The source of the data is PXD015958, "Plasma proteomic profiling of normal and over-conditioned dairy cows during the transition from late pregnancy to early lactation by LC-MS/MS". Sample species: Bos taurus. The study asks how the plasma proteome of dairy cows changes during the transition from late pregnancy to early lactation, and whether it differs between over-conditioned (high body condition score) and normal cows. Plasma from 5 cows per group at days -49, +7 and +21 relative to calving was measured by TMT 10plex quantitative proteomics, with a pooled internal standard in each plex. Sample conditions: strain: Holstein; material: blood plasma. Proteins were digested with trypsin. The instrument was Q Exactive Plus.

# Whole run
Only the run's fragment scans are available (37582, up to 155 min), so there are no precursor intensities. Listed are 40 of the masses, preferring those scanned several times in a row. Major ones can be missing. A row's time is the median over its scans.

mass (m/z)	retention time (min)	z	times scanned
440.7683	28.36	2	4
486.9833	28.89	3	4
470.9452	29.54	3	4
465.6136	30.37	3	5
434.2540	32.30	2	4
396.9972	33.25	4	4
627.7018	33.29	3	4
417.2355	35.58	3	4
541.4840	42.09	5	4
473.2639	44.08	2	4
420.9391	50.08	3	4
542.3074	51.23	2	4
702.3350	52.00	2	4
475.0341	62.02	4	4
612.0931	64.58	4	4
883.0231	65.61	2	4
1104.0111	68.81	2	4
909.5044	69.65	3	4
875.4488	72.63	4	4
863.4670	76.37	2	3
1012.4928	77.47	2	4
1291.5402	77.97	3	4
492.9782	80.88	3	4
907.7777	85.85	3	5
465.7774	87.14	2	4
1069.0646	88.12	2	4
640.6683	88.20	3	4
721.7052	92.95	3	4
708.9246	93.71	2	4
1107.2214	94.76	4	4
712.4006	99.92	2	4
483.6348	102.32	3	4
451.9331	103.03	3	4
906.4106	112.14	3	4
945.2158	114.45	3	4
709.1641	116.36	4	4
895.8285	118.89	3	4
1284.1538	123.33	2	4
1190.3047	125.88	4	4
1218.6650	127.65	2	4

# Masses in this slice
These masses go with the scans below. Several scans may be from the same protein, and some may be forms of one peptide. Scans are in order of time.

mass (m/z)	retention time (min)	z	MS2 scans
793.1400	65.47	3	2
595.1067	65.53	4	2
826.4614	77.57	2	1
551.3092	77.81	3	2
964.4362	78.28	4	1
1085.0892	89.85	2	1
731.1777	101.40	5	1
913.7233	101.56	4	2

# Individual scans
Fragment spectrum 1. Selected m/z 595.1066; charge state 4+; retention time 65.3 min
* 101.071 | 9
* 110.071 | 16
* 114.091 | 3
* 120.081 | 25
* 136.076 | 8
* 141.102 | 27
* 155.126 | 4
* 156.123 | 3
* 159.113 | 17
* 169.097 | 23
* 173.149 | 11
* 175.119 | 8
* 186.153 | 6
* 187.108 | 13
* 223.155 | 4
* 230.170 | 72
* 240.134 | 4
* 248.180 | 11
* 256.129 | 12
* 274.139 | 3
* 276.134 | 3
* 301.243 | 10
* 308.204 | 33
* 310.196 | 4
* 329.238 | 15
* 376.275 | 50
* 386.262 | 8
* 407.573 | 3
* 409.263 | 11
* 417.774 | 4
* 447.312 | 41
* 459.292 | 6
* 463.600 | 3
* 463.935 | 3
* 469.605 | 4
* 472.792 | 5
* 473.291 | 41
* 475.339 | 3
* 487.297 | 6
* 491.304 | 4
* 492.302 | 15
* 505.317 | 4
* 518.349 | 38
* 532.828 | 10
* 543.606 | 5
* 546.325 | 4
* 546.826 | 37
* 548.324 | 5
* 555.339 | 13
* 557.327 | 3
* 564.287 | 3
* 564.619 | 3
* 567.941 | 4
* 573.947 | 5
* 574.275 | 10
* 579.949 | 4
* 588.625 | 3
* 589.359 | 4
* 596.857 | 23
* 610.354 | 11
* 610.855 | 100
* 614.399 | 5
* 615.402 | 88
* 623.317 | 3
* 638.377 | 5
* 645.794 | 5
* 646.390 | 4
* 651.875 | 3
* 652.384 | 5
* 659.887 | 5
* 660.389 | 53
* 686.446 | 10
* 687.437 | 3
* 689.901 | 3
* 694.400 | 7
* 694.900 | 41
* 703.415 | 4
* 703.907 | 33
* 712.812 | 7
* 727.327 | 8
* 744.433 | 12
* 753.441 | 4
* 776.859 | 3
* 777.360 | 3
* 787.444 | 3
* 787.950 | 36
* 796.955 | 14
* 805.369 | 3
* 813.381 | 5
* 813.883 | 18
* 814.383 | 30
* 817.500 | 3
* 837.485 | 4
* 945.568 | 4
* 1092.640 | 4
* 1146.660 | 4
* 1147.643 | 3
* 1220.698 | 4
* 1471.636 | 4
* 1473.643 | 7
Peaks accounted for:
* 376.275 = y1 +K(+229.16)
* 447.312 = y2 +A
* 518.349 = y3 +A
* 615.402 = y4 +P
* 308.204 = y4 2+
* 409.263 = b3 2+ +(+229.16)-K(+229.16)TE
* 945.568 = b4 +Q
* 473.291 = b4 2+
* 1092.640 = b5 +F
* 546.826 = b5 2+
* 1220.698 = b6 +Q
* 610.855 = b6 2+
* 660.389 = b7 2+ +V
* 703.907 = b8 2+ +S
* 753.441 = b9 2+ +V
* 796.955 = b10 2+ +S
* 651.875 = b7-NH3 2+
* 694.900 = b8-H2O 2+
* 744.433 = b9-H2O 2+
* 787.950 = b10-H2O 2+
* 837.485 = b11-H2O 2+
* 141.102 = int. AP-CO
* 159.113 = int. VS-CO
* 169.097 = int. AP
* 187.108 = int. VS
* 240.134 = int. APA
* 256.129 = int. SVS-H2O
* 274.139 = int. SVS
* 276.134 = int. QF
* 101.071 = Q immonium
* 120.081 = F immonium
* 230.170 = tag ion
Interpretation: (+229.16)-K(+229.16)TEQFQVSVSVAPAAK(+229.16) [0.99]
From: Inter-alpha-trypsin inhibitor heavy chain H4 (ITIH4, Q3T052)

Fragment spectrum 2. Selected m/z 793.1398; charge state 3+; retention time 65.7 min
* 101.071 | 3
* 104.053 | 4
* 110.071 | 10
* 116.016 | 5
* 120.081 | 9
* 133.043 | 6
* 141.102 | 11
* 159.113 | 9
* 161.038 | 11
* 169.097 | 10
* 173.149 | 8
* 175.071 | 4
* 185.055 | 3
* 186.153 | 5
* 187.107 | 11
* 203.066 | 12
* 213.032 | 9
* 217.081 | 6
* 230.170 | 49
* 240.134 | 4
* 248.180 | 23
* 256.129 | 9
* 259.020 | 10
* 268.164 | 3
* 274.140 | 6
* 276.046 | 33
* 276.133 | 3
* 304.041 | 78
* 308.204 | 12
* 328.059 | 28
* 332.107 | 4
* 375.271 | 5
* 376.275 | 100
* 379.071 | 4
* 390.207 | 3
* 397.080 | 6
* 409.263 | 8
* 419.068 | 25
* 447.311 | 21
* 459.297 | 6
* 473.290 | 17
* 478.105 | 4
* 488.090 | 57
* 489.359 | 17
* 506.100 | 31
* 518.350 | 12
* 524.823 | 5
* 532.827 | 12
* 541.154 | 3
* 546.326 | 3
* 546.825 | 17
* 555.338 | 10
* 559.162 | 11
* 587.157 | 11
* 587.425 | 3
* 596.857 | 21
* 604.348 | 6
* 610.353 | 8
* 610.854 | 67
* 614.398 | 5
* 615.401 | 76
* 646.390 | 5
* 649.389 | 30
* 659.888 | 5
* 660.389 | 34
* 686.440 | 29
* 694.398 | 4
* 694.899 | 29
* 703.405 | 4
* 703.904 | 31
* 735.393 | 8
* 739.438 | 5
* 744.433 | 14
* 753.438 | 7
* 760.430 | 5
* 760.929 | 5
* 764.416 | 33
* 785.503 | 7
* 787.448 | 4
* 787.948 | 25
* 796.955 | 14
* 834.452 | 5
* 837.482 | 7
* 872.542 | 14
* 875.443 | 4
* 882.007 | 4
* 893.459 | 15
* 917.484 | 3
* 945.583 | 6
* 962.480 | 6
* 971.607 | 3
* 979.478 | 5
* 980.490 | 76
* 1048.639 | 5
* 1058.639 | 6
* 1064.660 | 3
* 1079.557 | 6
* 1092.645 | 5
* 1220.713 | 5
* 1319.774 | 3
Same neutral mass as scan 1, at another charge and at about the same time. Shared peaks include scan 1's b8 2+, b9 2+, b10 2+, y1, y2, y3, y4 and y4 2+.
Peaks accounted for:
* 376.275 = y1 +K(+229.16)
* 447.311 = y2 +A
* 518.350 = y3 +A
* 615.401 = y4 +P
* 308.204 = y4 2+
* 686.440 = y5 +A
* 785.503 = y6 +V
* 872.542 = y7 +S
* 971.607 = y8 +V
* 1058.639 = y9 +S
* 587.425 = b1 +(+229.16)-K(+229.16)
* 409.263 = b3 2+ +TE
* 945.583 = b4 +Q
* 473.290 = b4 2+
* 1092.645 = b5 +F
* 546.825 = b5 2+
* 610.854 = b6 2+ +Q
* 1319.774 = b7 +V
* 660.389 = b7 2+
* 703.904 = b8 2+ +S
* 753.438 = b9 2+ +V
* 796.955 = b10 2+ +S
* 882.007 = b12 2+ +VA
* 694.899 = b8-H2O 2+
* 744.433 = b9-H2O 2+
* 787.948 = b10-H2O 2+
* 837.482 = b11-H2O 2+
* 141.102 = int. AP-CO
* 159.113 = int. VS-CO
* 169.097 = int. AP
* 187.107 = int. VS
* 240.134 = int. APA
* 256.129 = int. SVS-H2O
* 268.164 = int. VAP
* 274.140 = int. SVS
* 276.133 = int. QF
* 101.071 = Q immonium
* 120.081 = F immonium
* 230.170 = tag ion
Interpretation: (+229.16)-K(+229.16)TEQFQVSVSVAPAAK(+229.16) [0.99]
From: Inter-alpha-trypsin inhibitor heavy chain H4 (ITIH4, Q3T052)

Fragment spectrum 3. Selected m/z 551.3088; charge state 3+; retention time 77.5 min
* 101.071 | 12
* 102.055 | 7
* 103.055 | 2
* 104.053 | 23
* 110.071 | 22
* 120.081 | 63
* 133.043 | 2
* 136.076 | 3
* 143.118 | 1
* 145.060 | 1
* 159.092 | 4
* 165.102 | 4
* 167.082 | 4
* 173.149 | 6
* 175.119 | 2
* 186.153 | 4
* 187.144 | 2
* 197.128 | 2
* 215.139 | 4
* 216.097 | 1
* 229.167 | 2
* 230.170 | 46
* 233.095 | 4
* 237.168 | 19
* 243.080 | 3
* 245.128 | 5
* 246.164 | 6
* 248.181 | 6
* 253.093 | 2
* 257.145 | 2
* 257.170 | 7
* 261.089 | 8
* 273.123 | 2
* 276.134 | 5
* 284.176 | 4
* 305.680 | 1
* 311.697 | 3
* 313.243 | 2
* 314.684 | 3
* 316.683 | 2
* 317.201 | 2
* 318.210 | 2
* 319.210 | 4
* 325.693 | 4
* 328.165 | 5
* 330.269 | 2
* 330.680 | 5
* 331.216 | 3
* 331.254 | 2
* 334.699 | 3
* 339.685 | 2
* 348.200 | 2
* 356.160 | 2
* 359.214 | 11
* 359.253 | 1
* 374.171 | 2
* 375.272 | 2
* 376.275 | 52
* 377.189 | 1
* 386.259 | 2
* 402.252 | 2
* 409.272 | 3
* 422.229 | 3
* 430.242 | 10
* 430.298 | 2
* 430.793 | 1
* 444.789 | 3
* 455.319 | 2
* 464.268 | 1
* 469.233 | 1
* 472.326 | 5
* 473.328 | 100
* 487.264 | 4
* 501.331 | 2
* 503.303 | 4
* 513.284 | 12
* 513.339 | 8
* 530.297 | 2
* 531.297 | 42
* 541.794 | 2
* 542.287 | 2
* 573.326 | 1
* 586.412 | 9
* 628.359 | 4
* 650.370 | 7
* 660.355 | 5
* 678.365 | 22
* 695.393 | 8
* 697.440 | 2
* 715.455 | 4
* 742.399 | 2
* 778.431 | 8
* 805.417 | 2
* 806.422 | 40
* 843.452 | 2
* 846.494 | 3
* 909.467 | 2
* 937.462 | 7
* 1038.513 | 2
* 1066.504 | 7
Peaks accounted for:
* 376.275 = y1 +K(+229.16)
* 473.328 = y2 +P
* 237.168 = y2 2+
* 586.412 = y3 +L
* 715.455 = y4 +E
* 846.494 = y5 +M
* 359.214 = b1 +(+229.16)-E
* 531.297 = b3 +AT
* 678.365 = b4 +F
* 806.422 = b5 +Q
* 937.462 = b6 +M
* 1066.504 = b7 +E
* 359.253 = y1-NH3
* 455.319 = y2-H2O
* 697.440 = y4-H2O
* 513.284 = b3-H2O
* 660.355 = b4-H2O
* 331.216 = a1
* 402.252 = a2
* 503.303 = a3
* 650.370 = a4
* 778.431 = a5
* 909.467 = a6
* 1038.513 = a7
* 233.095 = int. ME-CO
* 243.080 = int. ME-H2O
* 261.089 = int. ME
* 276.134 = int. FQ
* 374.171 = int. MEL
* 101.071 = Q immonium
* 102.055 = E immonium
* 104.053 = M immonium
* 120.081 = F immonium
* 230.170 = tag ion
Interpretation: (+229.16)-EATFQMELPK(+229.16) [0.99]
From: Inter-alpha-trypsin inhibitor heavy chain H4 (ITIH4, Q3T052)

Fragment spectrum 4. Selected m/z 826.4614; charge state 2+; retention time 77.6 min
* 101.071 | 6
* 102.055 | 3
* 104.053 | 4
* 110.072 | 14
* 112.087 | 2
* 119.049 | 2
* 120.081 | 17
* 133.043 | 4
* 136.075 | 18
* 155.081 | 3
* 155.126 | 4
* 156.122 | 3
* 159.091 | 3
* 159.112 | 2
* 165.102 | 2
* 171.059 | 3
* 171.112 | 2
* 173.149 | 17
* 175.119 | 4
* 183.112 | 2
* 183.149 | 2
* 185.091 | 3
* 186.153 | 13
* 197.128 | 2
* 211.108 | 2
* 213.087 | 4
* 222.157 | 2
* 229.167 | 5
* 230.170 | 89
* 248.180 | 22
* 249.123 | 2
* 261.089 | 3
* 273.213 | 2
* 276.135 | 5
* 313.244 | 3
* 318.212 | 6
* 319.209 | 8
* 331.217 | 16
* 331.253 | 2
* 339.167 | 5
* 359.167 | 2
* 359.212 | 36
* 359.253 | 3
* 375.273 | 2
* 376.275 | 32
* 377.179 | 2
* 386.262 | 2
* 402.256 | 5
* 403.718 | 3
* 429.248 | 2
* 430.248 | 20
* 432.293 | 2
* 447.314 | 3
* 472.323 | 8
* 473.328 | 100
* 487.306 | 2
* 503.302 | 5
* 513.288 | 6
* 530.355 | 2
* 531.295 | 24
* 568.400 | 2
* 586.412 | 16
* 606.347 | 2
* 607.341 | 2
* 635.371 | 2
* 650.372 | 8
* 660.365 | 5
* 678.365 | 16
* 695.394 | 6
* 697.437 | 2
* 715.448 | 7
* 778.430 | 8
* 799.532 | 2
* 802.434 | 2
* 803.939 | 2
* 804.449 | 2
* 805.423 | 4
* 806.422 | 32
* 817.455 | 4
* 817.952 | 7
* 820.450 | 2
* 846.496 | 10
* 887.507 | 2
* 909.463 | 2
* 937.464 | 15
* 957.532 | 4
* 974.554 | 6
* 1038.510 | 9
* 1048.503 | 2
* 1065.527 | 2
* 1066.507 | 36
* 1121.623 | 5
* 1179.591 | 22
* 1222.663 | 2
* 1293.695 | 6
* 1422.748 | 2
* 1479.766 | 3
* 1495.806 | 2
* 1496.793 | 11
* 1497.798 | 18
The same neutral mass as scan 3, in a different charge state and at about the same time. Shared peaks include that scan's b5, b6, b7, y1, y2, y3, y4 and y5.
Peaks accounted for:
* 376.275 = y1 +K(+229.16)
* 473.328 = y2 +P
* 586.412 = y3 +L
* 715.448 = y4 +E
* 846.496 = y5 +M
* 974.554 = y6 +Q
* 1121.623 = y7 +F
* 1222.663 = y8 +T
* 1293.695 = y9 +A
* 359.212 = b1 +(+229.16)-E
* 430.248 = b2 +A
* 531.295 = b3 +T
* 678.365 = b4 +F
* 806.422 = b5 +Q
* 937.464 = b6 +M
* 1066.507 = b7 +E
* 1179.591 = b8 +L
* 568.400 = y3-H2O
* 697.437 = y4-H2O
* 957.532 = y6-NH3
* 513.288 = b3-H2O
* 1048.503 = b7-H2O
* 331.217 = a1
* 402.256 = a2
* 503.302 = a3
* 650.372 = a4
* 778.430 = a5
* 909.463 = a6
* 1038.510 = a7
* 817.455 = precursor-H2O 2+
* 817.952 = precursor-NH3 2+
* 249.123 = int. TF
* 261.089 = int. ME
* 276.135 = int. FQ
* 377.179 = int. TFQ
* 101.071 = Q immonium
* 102.055 = E immonium
* 104.053 = M immonium
* 120.081 = F immonium
* 230.170 = tag ion
Interpretation: (+229.16)-EATFQMELPK(+229.16) [0.99]
From: Inter-alpha-trypsin inhibitor heavy chain H4 (ITIH4, Q3T052)

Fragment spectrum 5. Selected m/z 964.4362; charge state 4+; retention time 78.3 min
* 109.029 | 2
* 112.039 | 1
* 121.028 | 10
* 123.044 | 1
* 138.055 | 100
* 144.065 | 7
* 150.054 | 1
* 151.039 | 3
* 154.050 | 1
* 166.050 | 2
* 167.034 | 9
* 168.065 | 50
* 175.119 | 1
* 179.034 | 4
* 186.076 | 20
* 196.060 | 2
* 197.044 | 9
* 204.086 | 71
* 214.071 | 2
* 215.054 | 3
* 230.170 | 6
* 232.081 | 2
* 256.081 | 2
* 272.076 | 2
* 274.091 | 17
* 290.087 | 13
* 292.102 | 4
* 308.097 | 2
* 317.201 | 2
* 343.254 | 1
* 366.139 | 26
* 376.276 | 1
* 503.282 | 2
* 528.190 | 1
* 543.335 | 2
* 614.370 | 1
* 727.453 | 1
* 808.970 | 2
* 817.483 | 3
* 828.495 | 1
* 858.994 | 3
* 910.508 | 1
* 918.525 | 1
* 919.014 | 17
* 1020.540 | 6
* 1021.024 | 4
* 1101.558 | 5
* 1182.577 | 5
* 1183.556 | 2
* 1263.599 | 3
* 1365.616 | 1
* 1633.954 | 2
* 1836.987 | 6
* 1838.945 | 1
Peaks accounted for:
* 376.276 = y1 +K(+229.16)
* 343.254 = b1 +(+229.16)-L
* 543.335 = b3 +AE
* 614.370 = b4 +A
* 727.453 = b5 +L
* 828.495 = b6 +T
* 138.055 = HexNAc fragment oxonium
* 144.065 = HexNAc fragment oxonium
* 168.065 = HexNAc-2H2O oxonium
* 186.076 = HexNAc-H2O oxonium
* 204.086 = HexNAc oxonium
* 274.091 = NeuAc-H2O oxonium
* 290.087 = NeuGc-H2O oxonium
* 292.102 = NeuAc oxonium
* 308.097 = NeuGc oxonium
* 366.139 = HexHexNAc oxonium
* 528.190 = Hex2HexNAc oxonium
* 817.483 = Y0 2+
* 919.014 = Y1 2+
* 1633.954 = Y0
* 230.170 = tag ion
Interpretation: (+229.16)-LAEALTTSQN(+2220.77)K(+229.16) [0.90]
From: Inter-alpha-trypsin inhibitor heavy chain H4 (ITIH4, Q3T052)

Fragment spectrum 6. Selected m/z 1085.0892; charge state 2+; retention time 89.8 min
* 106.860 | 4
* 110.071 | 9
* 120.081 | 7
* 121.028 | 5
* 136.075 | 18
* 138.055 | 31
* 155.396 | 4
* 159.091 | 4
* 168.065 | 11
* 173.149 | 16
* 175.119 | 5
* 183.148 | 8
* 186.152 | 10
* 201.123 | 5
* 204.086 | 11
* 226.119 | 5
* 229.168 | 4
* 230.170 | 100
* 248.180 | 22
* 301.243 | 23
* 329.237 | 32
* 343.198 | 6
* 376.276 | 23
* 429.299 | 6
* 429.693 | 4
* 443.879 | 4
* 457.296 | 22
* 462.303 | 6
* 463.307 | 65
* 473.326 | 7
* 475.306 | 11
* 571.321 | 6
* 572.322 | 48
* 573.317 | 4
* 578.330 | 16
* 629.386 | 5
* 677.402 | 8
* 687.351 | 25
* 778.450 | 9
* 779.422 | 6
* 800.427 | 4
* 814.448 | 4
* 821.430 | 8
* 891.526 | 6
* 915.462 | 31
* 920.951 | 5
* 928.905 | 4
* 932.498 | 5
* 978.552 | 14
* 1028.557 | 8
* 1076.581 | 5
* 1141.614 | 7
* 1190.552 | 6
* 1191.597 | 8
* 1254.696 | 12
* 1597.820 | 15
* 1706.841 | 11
Peaks accounted for:
* 376.276 = y1 +K(+229.16)
* 463.307 = y2 +S
* 578.330 = y3 +D
* 677.402 = y4 +V
* 778.450 = y5 +T
* 891.526 = y6 +L
* 978.552 = y7 +S
* 1141.614 = y8 +Y
* 571.321 = y8 2+
* 1254.696 = y9 +I
* 329.237 = b1 +(+229.16)-V
* 457.296 = b2 +Q
* 572.322 = b3 +N(+0.98)
* 687.351 = b4 +D
* 800.427 = b5 +I
* 915.462 = b6 +D
* 1028.557 = b7 +I
* 1191.597 = b8 +Y
* 1706.841 = b13
* 301.243 = a1
* 429.299 = a2
* 1076.581 = precursor-NH3 2+
* 201.123 = int. SL
* 136.075 = Y immonium
* 230.170 = tag ion
Interpretation: (+229.16)-VQN(+0.98)DIDIYSLTVDSK(+229.16) [0.99]
From: Inter-alpha-trypsin inhibitor heavy chain H4 (ITIH4, Q3T052)

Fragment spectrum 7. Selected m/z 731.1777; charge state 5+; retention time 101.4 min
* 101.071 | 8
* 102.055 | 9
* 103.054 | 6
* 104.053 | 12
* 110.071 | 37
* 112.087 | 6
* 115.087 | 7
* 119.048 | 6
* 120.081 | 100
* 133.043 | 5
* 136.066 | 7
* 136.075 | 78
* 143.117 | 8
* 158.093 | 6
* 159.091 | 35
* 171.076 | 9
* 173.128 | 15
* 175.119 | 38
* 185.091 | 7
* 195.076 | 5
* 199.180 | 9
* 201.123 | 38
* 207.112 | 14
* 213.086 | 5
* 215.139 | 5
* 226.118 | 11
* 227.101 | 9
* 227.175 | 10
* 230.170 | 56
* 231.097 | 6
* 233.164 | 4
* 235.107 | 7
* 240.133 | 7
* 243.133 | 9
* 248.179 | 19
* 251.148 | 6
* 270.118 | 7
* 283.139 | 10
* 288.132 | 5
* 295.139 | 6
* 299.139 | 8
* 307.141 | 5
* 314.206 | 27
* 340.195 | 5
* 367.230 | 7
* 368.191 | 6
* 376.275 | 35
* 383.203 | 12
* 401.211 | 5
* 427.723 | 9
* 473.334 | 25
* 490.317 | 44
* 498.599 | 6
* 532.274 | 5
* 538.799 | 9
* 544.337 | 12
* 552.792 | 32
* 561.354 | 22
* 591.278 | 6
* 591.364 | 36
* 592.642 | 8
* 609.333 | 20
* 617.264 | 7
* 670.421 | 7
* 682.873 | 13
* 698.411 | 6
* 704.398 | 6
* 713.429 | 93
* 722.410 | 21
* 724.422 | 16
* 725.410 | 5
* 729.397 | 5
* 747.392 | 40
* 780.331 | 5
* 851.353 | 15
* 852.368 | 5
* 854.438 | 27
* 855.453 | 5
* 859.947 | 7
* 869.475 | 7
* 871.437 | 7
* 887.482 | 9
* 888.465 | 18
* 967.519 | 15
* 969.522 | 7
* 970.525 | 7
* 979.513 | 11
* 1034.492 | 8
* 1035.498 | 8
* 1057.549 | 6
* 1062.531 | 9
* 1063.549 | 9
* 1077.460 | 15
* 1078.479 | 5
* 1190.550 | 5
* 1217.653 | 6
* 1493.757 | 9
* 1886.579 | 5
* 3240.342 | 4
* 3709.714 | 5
Peaks accounted for:
* 376.275 = y1 +K(+229.16)
* 490.317 = y2 +N
* 591.364 = y3 +T
* 722.410 = y4 +M
* 869.475 = y5 +F
* 970.525 = y6 +T
* 1057.549 = y7 +S
* 367.230 = b1 +(+229.16)-H
* 854.438 = b5
* 427.723 = b5 2+
* 967.519 = b6 +I
* 552.792 = b7 2+ +H
* 1217.653 = b8 +I
* 609.333 = b8 2+
* 682.873 = b9 2+ +F
* 1493.757 = b10 +E
* 747.392 = b10 2+
* 498.599 = b10 3+
* 859.947 = b12 2+ +PQ
* 888.465 = b13 2+ +G
* 592.642 = b13 3+
* 704.398 = y4-H2O
* 979.513 = b15-H2O 2+
* 283.139 = int. PQG
* 101.071 = Q immonium
* 102.055 = E immonium
* 104.053 = M immonium
* 110.071 = H immonium
* 120.081 = F immonium
* 230.170 = tag ion
Interpretation: (+229.16)-HLQMDIHIFEPQGISFLETESTFMTNK(+229.16) [0.99]
From: Inter-alpha-trypsin inhibitor heavy chain H4 (ITIH4, Q3T052)

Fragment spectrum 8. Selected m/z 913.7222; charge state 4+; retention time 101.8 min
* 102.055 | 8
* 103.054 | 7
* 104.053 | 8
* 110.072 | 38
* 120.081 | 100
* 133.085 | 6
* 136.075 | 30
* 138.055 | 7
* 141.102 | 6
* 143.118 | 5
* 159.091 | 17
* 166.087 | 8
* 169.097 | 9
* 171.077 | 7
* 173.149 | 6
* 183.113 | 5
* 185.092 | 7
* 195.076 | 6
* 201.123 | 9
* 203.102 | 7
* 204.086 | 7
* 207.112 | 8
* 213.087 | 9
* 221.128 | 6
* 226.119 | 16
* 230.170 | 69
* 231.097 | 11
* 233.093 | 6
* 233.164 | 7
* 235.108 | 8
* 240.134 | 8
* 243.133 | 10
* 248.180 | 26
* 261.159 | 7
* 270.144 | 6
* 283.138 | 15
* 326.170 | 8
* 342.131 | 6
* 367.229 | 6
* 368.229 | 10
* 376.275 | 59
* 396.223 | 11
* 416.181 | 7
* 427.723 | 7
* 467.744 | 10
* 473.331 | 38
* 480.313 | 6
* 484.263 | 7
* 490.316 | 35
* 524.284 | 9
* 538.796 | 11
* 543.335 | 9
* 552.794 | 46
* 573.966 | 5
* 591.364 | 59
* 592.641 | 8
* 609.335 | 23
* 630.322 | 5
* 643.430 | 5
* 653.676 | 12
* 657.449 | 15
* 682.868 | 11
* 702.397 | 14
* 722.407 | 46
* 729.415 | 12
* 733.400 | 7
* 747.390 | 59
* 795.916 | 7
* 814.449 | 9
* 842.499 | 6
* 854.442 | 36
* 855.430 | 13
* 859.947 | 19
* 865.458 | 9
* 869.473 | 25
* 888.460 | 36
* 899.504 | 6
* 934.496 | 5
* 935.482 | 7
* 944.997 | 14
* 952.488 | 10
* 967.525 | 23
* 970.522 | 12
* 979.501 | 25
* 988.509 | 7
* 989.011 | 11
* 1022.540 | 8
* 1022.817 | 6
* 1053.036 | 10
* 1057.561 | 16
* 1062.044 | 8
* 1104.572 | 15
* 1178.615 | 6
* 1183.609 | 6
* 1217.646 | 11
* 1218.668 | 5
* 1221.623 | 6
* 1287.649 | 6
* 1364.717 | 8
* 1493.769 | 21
The same neutral mass as scan 7, at another charge and at about the same time. The peaks in common include that scan's b13 3+, y1, y2, y3, y4, y5, y6 and y7.
Peaks accounted for:
* 376.275 = y1 +K(+229.16)
* 490.316 = y2 +N
* 591.364 = y3 +T
* 722.407 = y4 +M
* 869.473 = y5 +F
* 970.522 = y6 +T
* 1057.561 = y7 +S
* 1287.649 = y9 +TE
* 367.229 = b1 +(+229.16)-H
* 480.313 = b2 +L
* 854.442 = b5 +QMD
* 427.723 = b5 2+
* 967.525 = b6 +I
* 484.263 = b6 2+
* 1104.572 = b7 +H
* 552.794 = b7 2+
* 609.335 = b8 2+ +I
* 1364.717 = b9 +F
* 682.868 = b9 2+
* 1493.769 = b10 +E
* 747.390 = b10 2+
* 795.916 = b11 2+ +P
* 859.947 = b12 2+ +Q
* 888.460 = b13 2+ +G
* 592.641 = b13 3+
* 944.997 = b14 2+ +I
* 988.509 = b15 2+ +S
* 1062.044 = b16 2+ +F
* 979.501 = b15-H2O 2+
* 1053.036 = b16-H2O 2+
* 183.113 = int. IS-H2O
* 201.123 = int. IS
* 203.102 = int. ET-CO
* 207.112 = int. SF-CO
* 213.087 = int. ET-H2O
* 226.119 = int. PQ
* 231.097 = int. ET
* 233.093 = int. MT
* 233.164 = int. IF-CO
* 235.108 = int. SF
* 243.133 = int. LE
* 261.159 = int. IF
* 283.138 = int. PQG
* 396.223 = int. PQGI
* 630.322 = int. PQGISF
* 102.055 = E immonium
* 104.053 = M immonium
* 110.072 = H immonium
* 120.081 = F immonium
* 230.170 = tag ion
* 989.011 = b15 2+ 13C
Interpretation: (+229.16)-HLQMDIHIFEPQGISFLETESTFMTNK(+229.16) [0.99]
From: Inter-alpha-trypsin inhibitor heavy chain H4 (ITIH4, Q3T052)

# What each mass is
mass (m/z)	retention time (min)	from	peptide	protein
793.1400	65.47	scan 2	(+229.16)-K(+229.16)TEQFQVSVSVAPAAK(+229.16)	ITIH4
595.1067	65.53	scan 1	(+229.16)-K(+229.16)TEQFQVSVSVAPAAK(+229.16)	ITIH4
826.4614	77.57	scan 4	(+229.16)-EATFQMELPK(+229.16)	ITIH4
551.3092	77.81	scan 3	(+229.16)-EATFQMELPK(+229.16)	ITIH4
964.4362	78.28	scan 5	(+229.16)-LAEALTTSQN(+2220.77)K(+229.16)	ITIH4
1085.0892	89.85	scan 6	(+229.16)-VQN(+0.98)DIDIYSLTVDSK(+229.16)	ITIH4
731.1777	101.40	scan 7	(+229.16)-HLQMDIHIFEPQGISFLETESTFMTNK(+229.16)	ITIH4
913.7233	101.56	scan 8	(+229.16)-HLQMDIHIFEPQGISFLETESTFMTNK(+229.16)	ITIH4

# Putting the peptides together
- Scans 1, 2, 3, 4, 5, 6, 7 and 8: 5 peptides of Inter-alpha-trypsin inhibitor heavy chain H4 (ITIH4, Q3T052). These scans cover residues 30-44, 67-76, 125-140 and 172-209 of its 916 residues.